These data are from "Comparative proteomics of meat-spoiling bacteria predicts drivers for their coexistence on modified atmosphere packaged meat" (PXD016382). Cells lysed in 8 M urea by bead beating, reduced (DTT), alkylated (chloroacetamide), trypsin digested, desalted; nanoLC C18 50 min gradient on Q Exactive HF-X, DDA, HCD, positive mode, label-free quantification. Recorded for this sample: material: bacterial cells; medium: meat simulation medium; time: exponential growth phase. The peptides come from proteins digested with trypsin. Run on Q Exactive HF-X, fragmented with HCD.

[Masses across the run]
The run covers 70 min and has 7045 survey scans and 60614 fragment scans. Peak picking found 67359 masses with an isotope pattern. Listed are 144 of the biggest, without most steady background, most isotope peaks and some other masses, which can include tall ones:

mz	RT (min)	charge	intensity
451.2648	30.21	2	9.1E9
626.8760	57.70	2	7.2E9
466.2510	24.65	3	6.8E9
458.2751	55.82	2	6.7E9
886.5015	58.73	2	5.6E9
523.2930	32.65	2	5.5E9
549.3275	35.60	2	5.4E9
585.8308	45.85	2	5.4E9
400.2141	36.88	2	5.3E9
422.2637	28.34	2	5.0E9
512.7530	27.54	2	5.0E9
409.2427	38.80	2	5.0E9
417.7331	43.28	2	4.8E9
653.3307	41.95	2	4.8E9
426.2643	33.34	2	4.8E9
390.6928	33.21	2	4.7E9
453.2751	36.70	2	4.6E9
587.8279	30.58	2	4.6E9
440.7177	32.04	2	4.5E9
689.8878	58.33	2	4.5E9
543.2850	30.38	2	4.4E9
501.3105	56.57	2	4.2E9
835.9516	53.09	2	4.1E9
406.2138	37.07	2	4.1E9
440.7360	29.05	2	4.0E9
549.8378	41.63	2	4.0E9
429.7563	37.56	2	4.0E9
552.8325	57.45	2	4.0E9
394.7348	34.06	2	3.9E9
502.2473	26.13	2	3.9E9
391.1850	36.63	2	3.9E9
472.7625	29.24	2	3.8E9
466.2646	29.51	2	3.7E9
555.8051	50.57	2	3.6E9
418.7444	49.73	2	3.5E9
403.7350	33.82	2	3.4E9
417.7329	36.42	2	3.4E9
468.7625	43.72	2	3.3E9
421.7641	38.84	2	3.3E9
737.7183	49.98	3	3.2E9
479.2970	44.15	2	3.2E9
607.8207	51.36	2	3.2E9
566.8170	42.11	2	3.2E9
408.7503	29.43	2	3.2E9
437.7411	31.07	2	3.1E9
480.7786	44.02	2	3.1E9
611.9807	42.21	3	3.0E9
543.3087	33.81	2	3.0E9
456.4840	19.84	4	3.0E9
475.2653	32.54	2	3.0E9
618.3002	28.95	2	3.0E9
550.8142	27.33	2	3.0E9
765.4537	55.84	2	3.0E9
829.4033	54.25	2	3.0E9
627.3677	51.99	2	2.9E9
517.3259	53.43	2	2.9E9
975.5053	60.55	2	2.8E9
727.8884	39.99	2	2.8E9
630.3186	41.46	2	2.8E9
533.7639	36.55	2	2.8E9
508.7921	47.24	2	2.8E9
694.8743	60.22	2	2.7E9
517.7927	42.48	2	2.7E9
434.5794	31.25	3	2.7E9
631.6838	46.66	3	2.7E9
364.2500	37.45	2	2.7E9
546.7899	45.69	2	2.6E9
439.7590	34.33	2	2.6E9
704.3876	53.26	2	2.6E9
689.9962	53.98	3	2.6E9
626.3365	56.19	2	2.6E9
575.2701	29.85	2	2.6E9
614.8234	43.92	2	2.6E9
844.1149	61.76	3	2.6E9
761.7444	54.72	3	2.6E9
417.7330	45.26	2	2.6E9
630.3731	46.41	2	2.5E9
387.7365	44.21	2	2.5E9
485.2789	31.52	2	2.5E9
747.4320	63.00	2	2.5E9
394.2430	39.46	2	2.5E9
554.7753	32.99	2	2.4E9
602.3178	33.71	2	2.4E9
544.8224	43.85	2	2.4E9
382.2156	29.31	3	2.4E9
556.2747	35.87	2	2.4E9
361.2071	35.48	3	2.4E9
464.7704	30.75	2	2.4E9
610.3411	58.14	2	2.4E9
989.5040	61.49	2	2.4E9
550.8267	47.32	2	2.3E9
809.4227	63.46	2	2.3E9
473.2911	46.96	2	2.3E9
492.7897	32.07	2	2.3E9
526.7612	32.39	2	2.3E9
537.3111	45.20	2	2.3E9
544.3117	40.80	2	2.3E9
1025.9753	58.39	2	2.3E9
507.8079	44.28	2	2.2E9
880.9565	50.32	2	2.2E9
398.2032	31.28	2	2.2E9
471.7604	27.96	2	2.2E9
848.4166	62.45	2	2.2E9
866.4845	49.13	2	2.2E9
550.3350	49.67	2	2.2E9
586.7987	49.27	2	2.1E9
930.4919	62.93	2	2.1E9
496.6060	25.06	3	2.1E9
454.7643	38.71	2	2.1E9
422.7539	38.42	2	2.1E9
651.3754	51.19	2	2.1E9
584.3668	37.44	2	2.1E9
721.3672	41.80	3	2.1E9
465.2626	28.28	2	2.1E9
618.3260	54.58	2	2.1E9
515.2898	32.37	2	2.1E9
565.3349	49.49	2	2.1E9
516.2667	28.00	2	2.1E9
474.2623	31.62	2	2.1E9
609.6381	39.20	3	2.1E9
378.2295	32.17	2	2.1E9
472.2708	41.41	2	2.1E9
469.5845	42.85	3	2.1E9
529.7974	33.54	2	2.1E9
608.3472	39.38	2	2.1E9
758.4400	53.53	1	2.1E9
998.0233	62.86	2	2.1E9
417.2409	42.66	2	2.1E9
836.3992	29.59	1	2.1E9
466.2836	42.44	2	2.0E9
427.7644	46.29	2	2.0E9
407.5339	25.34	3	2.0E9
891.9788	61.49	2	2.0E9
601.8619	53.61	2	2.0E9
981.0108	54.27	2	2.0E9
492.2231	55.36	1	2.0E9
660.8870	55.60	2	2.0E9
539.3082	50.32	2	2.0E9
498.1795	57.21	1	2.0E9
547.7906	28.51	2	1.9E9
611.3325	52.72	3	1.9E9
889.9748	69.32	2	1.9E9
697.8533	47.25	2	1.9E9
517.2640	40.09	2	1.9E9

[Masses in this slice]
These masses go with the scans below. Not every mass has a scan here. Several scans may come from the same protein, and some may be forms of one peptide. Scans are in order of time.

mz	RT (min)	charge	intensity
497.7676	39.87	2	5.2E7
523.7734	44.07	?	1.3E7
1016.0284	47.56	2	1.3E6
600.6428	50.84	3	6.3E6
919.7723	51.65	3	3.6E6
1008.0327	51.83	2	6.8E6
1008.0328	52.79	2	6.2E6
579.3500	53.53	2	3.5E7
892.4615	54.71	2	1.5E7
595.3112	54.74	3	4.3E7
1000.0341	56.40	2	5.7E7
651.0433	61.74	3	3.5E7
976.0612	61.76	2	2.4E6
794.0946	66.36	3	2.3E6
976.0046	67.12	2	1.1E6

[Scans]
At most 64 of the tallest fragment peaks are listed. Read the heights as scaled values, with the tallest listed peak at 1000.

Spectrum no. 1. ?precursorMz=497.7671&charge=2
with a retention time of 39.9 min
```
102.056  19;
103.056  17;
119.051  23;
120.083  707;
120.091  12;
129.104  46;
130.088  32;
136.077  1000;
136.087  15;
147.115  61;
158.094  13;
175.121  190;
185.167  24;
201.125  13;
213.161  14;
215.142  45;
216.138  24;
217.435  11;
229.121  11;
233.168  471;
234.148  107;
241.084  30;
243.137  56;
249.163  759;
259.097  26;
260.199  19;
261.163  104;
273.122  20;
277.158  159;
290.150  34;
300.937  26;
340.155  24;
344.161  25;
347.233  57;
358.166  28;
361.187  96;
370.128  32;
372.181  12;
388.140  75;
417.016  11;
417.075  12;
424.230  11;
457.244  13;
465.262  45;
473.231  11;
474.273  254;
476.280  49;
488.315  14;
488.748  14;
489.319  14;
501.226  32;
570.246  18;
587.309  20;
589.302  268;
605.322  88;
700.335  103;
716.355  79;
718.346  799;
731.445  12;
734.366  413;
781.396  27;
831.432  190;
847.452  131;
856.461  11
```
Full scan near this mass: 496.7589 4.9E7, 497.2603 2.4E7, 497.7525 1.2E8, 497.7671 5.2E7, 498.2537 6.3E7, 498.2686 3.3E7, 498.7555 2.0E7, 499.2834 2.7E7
Peptide candidates: {"FLEEEISK": "99%"}
Protein: Ribonucleoside-diphosphate reductase (nrdE, A0A9Q3XV17)
Interpreted peaks:
F immonium 120.083
a2 233.168
y6 734.366
y7 847.452
y2 234.148
b2 261.163
y5 605.322
y6-H2O 716.355
internal EEE 388.140
y1 147.115
y3 347.233
y4 476.280
y1-H2O 129.104
y1-NH3 130.088
internal LEEE 501.226
internal EEE-H2O 370.128
y2-H2O 216.138
y5-H2O 587.309
E immonium 102.056
internal LEE 372.181
y7^2+ 424.230
Further peaks fit a co-eluting peptide: YLEDLADR (2+, m/z 497.75): y1 175.121, b2 277.158, y2 290.150, y3 361.187, y4 474.273, y5 589.302, y6 718.346, y7 831.432

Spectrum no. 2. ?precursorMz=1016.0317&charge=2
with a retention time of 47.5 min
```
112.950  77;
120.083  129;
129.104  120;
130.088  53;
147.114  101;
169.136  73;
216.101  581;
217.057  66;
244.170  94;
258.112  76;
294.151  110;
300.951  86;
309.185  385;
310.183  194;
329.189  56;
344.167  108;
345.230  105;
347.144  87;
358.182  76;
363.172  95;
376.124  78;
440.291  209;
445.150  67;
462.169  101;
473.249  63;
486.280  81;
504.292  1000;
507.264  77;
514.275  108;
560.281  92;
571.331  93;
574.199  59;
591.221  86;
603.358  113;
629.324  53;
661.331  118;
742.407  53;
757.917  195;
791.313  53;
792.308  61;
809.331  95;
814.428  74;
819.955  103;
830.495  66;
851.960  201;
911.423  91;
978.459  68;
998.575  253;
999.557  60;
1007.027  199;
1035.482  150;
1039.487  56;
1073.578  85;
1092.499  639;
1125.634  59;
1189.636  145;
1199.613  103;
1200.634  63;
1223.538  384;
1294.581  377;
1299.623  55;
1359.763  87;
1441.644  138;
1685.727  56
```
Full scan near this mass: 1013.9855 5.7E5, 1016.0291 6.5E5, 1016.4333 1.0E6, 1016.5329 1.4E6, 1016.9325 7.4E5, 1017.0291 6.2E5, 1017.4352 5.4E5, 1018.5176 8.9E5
Peptide candidates: {"EAGAPVM(+15.99)GISNSAGGIVPIM(+15.99)K": "90%"}
Protein: Ribonucleoside-diphosphate reductase (nrdE, A0A9Q3XV17)
Interpreted peaks:
y4 504.292
y4-CH4SO 440.291
y17^2+ 851.960
prec-H2O^2+ 1007.027
y12 1189.636
y1-H2O 129.104
y5 603.358
y2 294.151
internal PVM(+15.99) 344.167
internal PVM(+15.99)GI 514.275
y17-CH4SO^2+ 819.955
y1 147.114
y14 1359.763
y4-H2O 486.280
b6-H2O 507.264
b3 258.112
internal PIM(+15.99) 358.182
y8 830.495
y12-CH4SO 1125.634
y1-NH3 130.088
Further peaks fit a co-eluting peptide: TNMDEFAMGGSTETSYYK (2+, m/z 1016.43): b2 216.101, b3 347.144, b4 462.169, y4 560.281, y5 661.331, y8 978.459, y9 1035.482, y10 1092.499, y11 1223.538, y12 1294.581, y13 1441.644, y15 1685.727

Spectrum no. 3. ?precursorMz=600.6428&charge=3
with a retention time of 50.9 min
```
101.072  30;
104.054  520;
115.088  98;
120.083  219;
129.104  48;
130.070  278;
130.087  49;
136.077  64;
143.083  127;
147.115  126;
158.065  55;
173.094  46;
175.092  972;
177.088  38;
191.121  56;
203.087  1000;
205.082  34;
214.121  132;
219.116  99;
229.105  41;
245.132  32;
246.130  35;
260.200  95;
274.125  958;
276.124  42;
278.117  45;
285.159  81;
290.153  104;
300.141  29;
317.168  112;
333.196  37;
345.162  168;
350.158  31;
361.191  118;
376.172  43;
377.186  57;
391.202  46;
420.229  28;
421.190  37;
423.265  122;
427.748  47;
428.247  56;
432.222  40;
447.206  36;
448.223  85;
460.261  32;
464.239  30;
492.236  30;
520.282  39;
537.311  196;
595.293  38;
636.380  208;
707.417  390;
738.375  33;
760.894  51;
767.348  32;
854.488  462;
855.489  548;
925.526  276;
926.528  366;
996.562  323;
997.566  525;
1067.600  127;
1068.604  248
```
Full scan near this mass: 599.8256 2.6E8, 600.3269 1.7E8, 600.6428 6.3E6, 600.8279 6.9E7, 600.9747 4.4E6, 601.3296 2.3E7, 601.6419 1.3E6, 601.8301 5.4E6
Peptide candidates: {"KNDVM(+15.99)YLFSPVDVEK": "60%"}
Protein: Ribonucleoside-diphosphate reductase (nrdE, A0A9Q3XV17), if the peptide is right
Interpreted peaks:
M immonium 104.054
y2-NH3^2+ 130.070
F immonium 120.083
y1 147.115
Y immonium 136.077
y1-NH3 130.087
b6 767.348

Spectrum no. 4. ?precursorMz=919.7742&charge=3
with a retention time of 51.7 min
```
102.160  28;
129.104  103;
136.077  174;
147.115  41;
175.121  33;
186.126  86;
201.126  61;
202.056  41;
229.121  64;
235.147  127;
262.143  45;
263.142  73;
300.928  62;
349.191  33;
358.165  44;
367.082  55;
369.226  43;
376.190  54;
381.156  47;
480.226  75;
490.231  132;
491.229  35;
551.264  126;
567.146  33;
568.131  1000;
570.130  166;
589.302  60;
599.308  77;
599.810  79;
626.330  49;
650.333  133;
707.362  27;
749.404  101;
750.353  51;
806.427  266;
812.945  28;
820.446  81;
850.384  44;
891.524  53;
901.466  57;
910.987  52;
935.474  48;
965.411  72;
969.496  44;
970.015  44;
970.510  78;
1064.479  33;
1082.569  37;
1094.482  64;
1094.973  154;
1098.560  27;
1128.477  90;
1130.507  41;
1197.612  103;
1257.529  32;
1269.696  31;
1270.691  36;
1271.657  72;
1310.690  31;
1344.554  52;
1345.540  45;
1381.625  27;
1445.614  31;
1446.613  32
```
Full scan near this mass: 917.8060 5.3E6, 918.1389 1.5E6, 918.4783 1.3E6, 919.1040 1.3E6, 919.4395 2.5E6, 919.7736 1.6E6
Peptide candidates: {"VYGKPFNYIDITSEYDNM(+15.99)VNNDK with an M+2 precursor": "99%"}
Protein: Ribonucleoside-diphosphate reductase (nrdE, A0A9Q3XV17)
Interpreted peaks:
b7 806.427
Y immonium 136.077
y4 490.231
a2 235.147
y1-H2O 129.104
b10 1197.612
y9 1128.477
b10^2+ 13C 599.810
b10^2+ 599.308
b2 263.142
y8 965.411
y5 589.302
y3 376.190
y11 1344.554
internal PFNYID 750.353
y2 262.143
b8 969.496
y7 850.384
y1 147.115
internal YGK 349.191
y9-CH4SO 1064.479
y12 13C 1446.613
y10 1257.529
y12 1445.614
b11 1310.690

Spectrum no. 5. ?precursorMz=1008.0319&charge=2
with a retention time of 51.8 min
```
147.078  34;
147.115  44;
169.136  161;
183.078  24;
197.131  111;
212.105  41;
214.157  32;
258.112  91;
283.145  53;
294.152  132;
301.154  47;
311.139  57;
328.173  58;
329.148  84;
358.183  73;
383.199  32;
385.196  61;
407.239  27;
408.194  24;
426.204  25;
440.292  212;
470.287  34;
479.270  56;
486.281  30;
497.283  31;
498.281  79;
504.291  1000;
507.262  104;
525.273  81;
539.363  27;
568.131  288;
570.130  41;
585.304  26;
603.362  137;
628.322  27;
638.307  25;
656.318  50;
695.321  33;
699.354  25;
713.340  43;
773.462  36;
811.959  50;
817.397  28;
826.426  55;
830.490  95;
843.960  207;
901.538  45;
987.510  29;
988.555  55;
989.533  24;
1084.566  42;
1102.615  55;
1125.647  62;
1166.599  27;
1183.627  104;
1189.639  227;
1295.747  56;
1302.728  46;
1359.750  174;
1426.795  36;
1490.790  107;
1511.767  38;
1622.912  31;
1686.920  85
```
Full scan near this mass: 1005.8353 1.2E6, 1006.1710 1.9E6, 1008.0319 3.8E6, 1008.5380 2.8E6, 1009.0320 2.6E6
Compared with scan 2, the neutral mass is about 16.00 Da lighter. Recurring here: scan 2's b3, y1, y2, y4, y5, y8, y12 and y14. Shifted by that mass, divided by the ion's charge: scan 2's y17^2+ to 843.960.
Peptide candidates: {"EAGAPVMGISNSAGGIVPIM(+15.99)K": "99%"}
Protein: Ribonucleoside-diphosphate reductase (nrdE, A0A9Q3XV17)
Interpreted peaks:
y4 504.291
y12 1189.639
y4-CH4SO 440.292
y17^2+ 843.960
y14 1359.750
internal PV-CO 169.136
y5 603.362
y2 294.152
internal PV 197.131
y15 1490.790
b6-H2O 507.262
y8 830.490
b3 258.112
y17 1686.920
b4 329.148
b6 525.273
internal PVMGI 498.281
internal PIM(+15.99) 358.183
y12-CH4SO 1125.647
internal PVMG 385.196
internal PVM 328.173
b4-H2O 311.139
y14-CH4SO 1295.747
y11 1102.615
y10 988.555
b9 826.426
y17-CH4SO^2+ 811.959
b7 656.318
a4 301.154
y13 1302.728
y9 901.538
y1 147.115
b8 713.340
b17 1511.767
y7 773.462
y15-CH4SO 1426.795
b8-H2O 695.321
y17-CH4SO 1622.912
y4-H2O 486.281
y5-CH4SO 539.363
y3 407.239
a7 628.322
b7-H2O 638.307
b5 426.204
b5-H2O 408.194
b2-H2O 183.078

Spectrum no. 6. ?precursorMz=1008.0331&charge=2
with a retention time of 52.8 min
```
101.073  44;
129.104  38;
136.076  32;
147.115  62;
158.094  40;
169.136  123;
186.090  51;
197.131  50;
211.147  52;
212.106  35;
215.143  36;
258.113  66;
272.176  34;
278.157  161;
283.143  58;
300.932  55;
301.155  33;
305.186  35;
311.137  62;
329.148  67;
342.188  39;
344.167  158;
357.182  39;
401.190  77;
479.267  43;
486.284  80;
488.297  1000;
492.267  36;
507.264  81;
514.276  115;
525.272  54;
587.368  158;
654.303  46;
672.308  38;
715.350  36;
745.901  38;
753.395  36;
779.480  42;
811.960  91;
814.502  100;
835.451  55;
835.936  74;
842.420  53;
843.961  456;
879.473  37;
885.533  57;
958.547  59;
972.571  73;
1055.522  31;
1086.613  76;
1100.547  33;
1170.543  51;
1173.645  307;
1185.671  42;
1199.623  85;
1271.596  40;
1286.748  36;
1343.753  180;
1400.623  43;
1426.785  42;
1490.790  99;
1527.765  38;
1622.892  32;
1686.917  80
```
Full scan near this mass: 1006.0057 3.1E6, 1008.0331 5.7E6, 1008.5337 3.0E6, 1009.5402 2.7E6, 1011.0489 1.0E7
The same precursor as scan 5. A modification may sit on another residue here, which would move the fragments between the two sites. Shared peaks include that scan's b3, b4, b6, y1, y15, y17 and y17^2+.
Peptide candidates: {"EAGAPVM(+15.99)GISNSAGGIVPIMK": "99%"}
Protein: Ribonucleoside-diphosphate reductase (nrdE, A0A9Q3XV17)
Interpreted peaks:
y4 488.297
y17^2+ 843.961
y12 1173.645
y14 1343.753
y2 278.157
y5 587.368
internal PVM(+15.99) 344.167
internal PV-CO 169.136
internal PVM(+15.99)GI 514.276
y8 814.502
y15 1490.790
y17-CH4SO^2+ 811.960
b6-H2O 507.264
y17 1686.917
internal PVM(+15.99)G 401.190
y11 1086.613
y10 972.571
b4 329.148
b3 258.113
y1 147.115
b4-H2O 311.137
y9 885.533
y17-NH3^2+ 835.451
b6 525.272
b9 842.420
internal PI 211.147
internal AGG 186.090
internal PV 197.131
b7-H2O 654.303
y15-CH4SO 1426.785
internal PIM 342.188
y15^2+ 745.901
y1-H2O 129.104
b7 672.308
b17 1527.765
y18^2+ 879.473
a4 301.155

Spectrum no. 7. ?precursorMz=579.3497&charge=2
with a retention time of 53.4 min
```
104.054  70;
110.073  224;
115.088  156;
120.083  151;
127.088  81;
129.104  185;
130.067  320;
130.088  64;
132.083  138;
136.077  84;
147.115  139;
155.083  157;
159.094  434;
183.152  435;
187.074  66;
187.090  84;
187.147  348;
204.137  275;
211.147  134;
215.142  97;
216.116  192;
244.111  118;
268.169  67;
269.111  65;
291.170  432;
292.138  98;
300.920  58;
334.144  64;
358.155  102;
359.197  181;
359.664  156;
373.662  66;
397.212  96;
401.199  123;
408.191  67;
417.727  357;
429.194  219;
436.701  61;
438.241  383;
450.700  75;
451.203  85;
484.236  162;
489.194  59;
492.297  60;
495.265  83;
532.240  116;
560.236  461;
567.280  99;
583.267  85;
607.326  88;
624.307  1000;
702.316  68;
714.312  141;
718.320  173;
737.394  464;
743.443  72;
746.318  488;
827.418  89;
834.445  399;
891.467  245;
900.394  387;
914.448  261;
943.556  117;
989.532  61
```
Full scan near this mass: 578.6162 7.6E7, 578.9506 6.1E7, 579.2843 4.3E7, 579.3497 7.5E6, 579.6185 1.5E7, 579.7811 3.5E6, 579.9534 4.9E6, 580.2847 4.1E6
Peptide candidates: {"TLSLGLTIPDK": "90%"}
Protein: Ribonucleoside-diphosphate reductase (nrdE, A0A9Q3XV17)
Interpreted peaks:
a2 187.147
y1-H2O 129.104
y3 359.197
y1 147.115
y9 943.556
b2 215.142
y7 743.443
y1-NH3 130.088
Further peaks fit a co-eluting peptide: AGYHMWPGPLGEFSGK (3+, m/z 578.61): y2 204.137, y3 291.170, b4 429.194, y4 438.241, b5 560.236, y6 624.307, y7 737.394, b6 746.318, y8 834.445, y9 891.467, b8 900.394

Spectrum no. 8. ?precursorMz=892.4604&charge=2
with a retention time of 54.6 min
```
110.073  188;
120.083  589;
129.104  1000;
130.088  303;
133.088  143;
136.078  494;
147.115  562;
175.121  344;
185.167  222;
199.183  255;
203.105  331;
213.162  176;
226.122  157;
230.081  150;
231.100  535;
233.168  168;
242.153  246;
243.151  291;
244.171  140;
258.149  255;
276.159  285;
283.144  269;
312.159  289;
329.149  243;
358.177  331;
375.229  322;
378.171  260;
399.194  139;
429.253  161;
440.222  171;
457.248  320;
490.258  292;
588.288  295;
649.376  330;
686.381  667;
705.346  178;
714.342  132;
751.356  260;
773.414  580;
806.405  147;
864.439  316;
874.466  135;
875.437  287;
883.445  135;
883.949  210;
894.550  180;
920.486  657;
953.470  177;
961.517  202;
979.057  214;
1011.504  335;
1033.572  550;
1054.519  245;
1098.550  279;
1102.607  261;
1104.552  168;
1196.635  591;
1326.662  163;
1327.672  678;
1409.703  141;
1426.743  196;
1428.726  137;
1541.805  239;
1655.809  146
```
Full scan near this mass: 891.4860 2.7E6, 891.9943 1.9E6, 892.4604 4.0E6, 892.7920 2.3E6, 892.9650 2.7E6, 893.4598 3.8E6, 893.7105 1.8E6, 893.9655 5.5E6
Peptide candidates: {"KNDVMYLFSPVDVEK": "99%"}
Protein: Ribonucleoside-diphosphate reductase (nrdE, A0A9Q3XV17)
Interpreted peaks:
y1-H2O 129.104
y11 1327.672
y6 686.381
y8 920.486
y10 1196.635
F immonium 120.083
y7 773.414
y1 147.115
y9 1033.572
Y immonium 136.078
b8 1011.504
b3 358.177
y3 375.229
b4 457.248
b7 864.439
y1-NH3 130.088
b5 588.288
y4 490.258
b2 243.151
internal PVD 312.159
y2 276.159
b9 1098.550
b6 751.356
y2-H2O 258.149
internal NDV 329.149
prec-NH3^2+ 883.949
y12 1426.743
b12^2+ 705.346
b4-NH3 440.222
a4 429.253
b2-NH3 226.122
internal ND 230.081
y14 1655.809
b12 1409.703
internal SPVD 399.194

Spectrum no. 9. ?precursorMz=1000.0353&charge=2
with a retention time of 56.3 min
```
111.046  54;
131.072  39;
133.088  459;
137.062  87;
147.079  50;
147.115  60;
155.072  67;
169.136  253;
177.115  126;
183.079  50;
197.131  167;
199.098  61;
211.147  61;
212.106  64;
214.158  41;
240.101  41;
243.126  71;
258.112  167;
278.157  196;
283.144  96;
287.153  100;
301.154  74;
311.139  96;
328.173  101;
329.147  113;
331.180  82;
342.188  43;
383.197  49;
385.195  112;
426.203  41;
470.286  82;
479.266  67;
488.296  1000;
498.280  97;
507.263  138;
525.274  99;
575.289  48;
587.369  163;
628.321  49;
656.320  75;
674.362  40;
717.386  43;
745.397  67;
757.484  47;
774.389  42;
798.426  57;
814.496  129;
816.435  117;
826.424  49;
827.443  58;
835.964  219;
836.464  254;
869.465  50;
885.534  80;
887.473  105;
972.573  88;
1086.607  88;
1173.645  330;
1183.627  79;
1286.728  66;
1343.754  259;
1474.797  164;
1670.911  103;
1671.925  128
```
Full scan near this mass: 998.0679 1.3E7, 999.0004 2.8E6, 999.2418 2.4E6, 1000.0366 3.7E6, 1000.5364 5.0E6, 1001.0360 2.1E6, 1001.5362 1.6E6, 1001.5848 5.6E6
Compared with scan 5, this peptide measures about 15.99 Da lighter. Recurring here: scan 5's b3, b4, b5, b6, b7, b9 and y1. Moved by the same mass: that scan's y2 to 278.157, y4 to 488.296, y5 to 587.369, y8 to 814.496, y9 to 885.534.
Peptide candidates: {"EAGAPVMGISNSAGGIVPIMK": "99%"}
Protein: Ribonucleoside-diphosphate reductase (nrdE, A0A9Q3XV17)
Interpreted peaks:
y4 488.296
y12 1173.645
y14 1343.754
y17^2+ 13C 836.464
internal PV-CO 169.136
y17^2+ 835.964
y2 278.157
b3 258.112
internal PV 197.131
y15 1474.797
y5 587.369
b6-H2O 507.263
y8 814.496
y17 13C 1671.925
b4 329.147
internal PVMG 385.195
y17 1670.911
internal PVM 328.173
b6 525.274
internal PVMGI 498.280
b4-H2O 311.139
y11 1086.607
y10 972.573
y4-H2O 470.286
y9 885.534
b7 656.320
a4 301.154
y13 1286.728
internal PI 211.147
y1 147.115
y17-NH3^2+ 827.443
a9 798.426
b2-H2O 183.079
b9 826.424
a7 628.321
internal PIM 342.188
b3-H2O 240.101
b5 426.203

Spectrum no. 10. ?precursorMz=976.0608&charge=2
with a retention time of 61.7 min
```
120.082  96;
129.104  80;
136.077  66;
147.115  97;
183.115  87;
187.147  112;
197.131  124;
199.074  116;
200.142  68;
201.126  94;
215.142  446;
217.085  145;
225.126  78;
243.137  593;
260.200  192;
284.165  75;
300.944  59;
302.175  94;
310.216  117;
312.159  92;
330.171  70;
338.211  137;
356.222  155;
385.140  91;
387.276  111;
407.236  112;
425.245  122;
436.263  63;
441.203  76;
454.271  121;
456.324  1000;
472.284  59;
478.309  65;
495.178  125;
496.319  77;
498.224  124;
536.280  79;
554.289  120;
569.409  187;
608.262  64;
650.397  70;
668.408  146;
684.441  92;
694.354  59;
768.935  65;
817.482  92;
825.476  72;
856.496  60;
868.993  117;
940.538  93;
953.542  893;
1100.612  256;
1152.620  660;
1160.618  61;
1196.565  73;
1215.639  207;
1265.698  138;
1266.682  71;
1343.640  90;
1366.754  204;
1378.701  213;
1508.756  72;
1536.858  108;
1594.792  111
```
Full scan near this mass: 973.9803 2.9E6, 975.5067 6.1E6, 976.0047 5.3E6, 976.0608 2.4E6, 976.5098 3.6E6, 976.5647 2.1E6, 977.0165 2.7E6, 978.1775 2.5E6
Against scan 7, the neutral mass is about 793.42 Da heavier. Shared peaks include scan 7's b2. Moved by the same mass: scan 7's y1 to 940.538 (y7 here), y3 to 1152.620 (y9 here), y7 to 1536.858 (y13 here).
Peptide candidates: {"TLSLGLTIPDKFYDLVR": "99%"}
Protein: Ribonucleoside-diphosphate reductase (nrdE, A0A9Q3XV17)
Interpreted peaks:
y9 1152.620
b2 215.142
y11 1366.754
b7-H2O 668.408
y10 1265.698
b2-H2O 197.131
b5-H2O 454.271
y15^2+ 868.993
a2 187.147
y3 387.276
y13 1536.858
F immonium 120.082
b3 302.175
y7 940.538
b3-H2O 284.165
y14^2+ 825.476
Y immonium 136.077
y13^2+ 768.935
b5 472.284
Further peaks fit a co-eluting peptide: ELLSEYDFPGDDIPVLK (2+, m/z 975.50): y1 147.115, b2 243.137, y2 260.200, b3 356.222, y4 456.324, y5 569.409, y6 684.441, y9 953.542, y10 1100.612, y11 1215.639, y12 1378.701, y14 1594.792

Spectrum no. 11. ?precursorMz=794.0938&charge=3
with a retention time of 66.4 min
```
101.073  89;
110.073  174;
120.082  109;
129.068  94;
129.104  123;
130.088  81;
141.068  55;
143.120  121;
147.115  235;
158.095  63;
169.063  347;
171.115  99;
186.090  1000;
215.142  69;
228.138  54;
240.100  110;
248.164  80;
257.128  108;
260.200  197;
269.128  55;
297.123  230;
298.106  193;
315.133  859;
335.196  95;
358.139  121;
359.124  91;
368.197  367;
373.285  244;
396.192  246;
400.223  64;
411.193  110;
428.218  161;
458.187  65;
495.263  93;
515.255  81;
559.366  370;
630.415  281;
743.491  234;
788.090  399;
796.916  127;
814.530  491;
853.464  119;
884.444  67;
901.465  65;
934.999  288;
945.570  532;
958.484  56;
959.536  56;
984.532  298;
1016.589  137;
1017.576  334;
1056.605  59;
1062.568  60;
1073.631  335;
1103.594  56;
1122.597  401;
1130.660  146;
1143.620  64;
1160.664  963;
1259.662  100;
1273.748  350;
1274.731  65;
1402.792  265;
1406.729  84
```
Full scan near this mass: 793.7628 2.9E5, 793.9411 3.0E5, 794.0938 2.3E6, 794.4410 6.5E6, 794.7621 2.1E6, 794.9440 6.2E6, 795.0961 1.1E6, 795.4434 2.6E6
Peptide candidates: {"QGAGVVYLSVFHPDIMAFLSTK": "99%"}
Protein: Ribonucleoside-diphosphate reductase (nrdE, A0A9Q3XV17)
Interpreted peaks:
b2 186.090
y10 1122.597
prec-H2O^3+ 788.090
b2-NH3 169.063
y17^2+ 984.532
y16^2+ 934.999
b5-NH3 396.192
y1 147.115
b4-NH3 297.123
H immonium 110.073
y14^2+ 796.916
y1-H2O 129.104
y15^2+ 853.464
b3-NH3 240.100
F immonium 120.082
b3 257.128
y11 1259.662
y3 335.196
b6-NH3 495.263
a1 101.073
y12 1406.729
y1-NH3 130.088
y2 248.164
a2 158.095
y19^2+ 1062.568
b11-H2O 1103.594
b18-NH3^2+ 958.484
internal AGV 228.138

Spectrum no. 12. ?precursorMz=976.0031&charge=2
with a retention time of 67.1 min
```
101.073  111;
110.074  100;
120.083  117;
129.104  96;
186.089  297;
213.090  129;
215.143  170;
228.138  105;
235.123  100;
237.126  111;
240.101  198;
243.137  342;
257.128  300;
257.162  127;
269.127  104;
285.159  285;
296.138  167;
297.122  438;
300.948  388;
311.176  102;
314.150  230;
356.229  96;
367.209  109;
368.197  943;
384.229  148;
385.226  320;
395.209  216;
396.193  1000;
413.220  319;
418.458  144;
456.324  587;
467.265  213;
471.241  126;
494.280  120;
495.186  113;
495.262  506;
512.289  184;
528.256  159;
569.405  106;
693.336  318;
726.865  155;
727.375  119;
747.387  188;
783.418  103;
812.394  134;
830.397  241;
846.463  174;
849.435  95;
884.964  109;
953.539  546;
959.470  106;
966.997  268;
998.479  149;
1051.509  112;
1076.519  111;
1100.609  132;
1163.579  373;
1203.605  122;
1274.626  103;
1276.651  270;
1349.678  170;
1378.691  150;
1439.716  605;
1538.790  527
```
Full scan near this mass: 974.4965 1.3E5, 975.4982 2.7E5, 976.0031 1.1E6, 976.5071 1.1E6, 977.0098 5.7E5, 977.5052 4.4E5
Compared with scan 11, the neutral mass is about 429.27 Da lighter. Shared peaks include that scan's b2 and b3. Moved by the same mass: scan 11's y10 to 693.336 (y6 here), y11 to 830.397 (y7 here).
Peptide candidates: {"QGAGVVYLSVFHPDIMAF": "99%"}
Protein: Ribonucleoside-diphosphate reductase (nrdE, A0A9Q3XV17)
Interpreted peaks:
b5-NH3 396.193
y12 1439.716
y13 1538.790
b6-NH3 495.262
b4-NH3 297.122
y10 1163.579
a5 385.226
b5 413.220
y6 693.336
b3 257.128
b2 186.089
internal GAGV 285.159
y11 1276.651
prec-H2O^2+ 966.997
y7 830.397
b4 314.150
b5-H2O 395.209
b3-NH3 240.101
b6 512.289
b4-H2O 296.138
internal PDIMA 528.256
y7-H2O 812.394
internal PD 213.090
internal SVFH 471.241
b6-H2O 494.280
b14-NH3^2+ 727.375
F immonium 120.083
a1 101.073
y2 237.126
internal AGV 228.138
b15-H2O^2+ 783.418
H immonium 110.074
internal HP 235.123
b16-NH3^2+ 849.435

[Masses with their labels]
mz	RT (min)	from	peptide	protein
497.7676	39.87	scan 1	FLEEEISK	nrdE
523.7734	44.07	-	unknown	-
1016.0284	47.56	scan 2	EAGAPVM(+15.99)GISNSAGGIVPIM(+15.99)K	nrdE
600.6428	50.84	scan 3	KNDVM(+15.99)YLFSPVDVEK (uncertain)	nrdE, if the peptide is right
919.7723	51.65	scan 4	VYGKPFNYIDITSEYDNM(+15.99)VNNDK with an M+2 precursor	nrdE
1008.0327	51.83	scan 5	EAGAPVMGISNSAGGIVPIM(+15.99)K	nrdE
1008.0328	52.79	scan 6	EAGAPVM(+15.99)GISNSAGGIVPIMK	nrdE
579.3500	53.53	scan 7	TLSLGLTIPDK	nrdE
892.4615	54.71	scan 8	KNDVMYLFSPVDVEK	nrdE
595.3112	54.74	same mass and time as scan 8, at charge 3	KNDVMYLFSPVDVEK	nrdE
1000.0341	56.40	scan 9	EAGAPVMGISNSAGGIVPIMK	nrdE
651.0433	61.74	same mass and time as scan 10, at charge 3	TLSLGLTIPDKFYDLVR	nrdE
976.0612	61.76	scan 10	TLSLGLTIPDKFYDLVR	nrdE
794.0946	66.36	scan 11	QGAGVVYLSVFHPDIMAFLSTK	nrdE
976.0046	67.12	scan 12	QGAGVVYLSVFHPDIMAF	nrdE

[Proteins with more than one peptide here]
- Scans 1, 2, 4, 5, 6, 7, 8, 9, 10, 11 and 12: 8 peptides of Ribonucleoside-diphosphate reductase (nrdE, A0A9Q3XV17). These scans cover residues 212-232, 248-269, 281-335 and 345-352 of its 723 residues. Scan 3 may belong here too.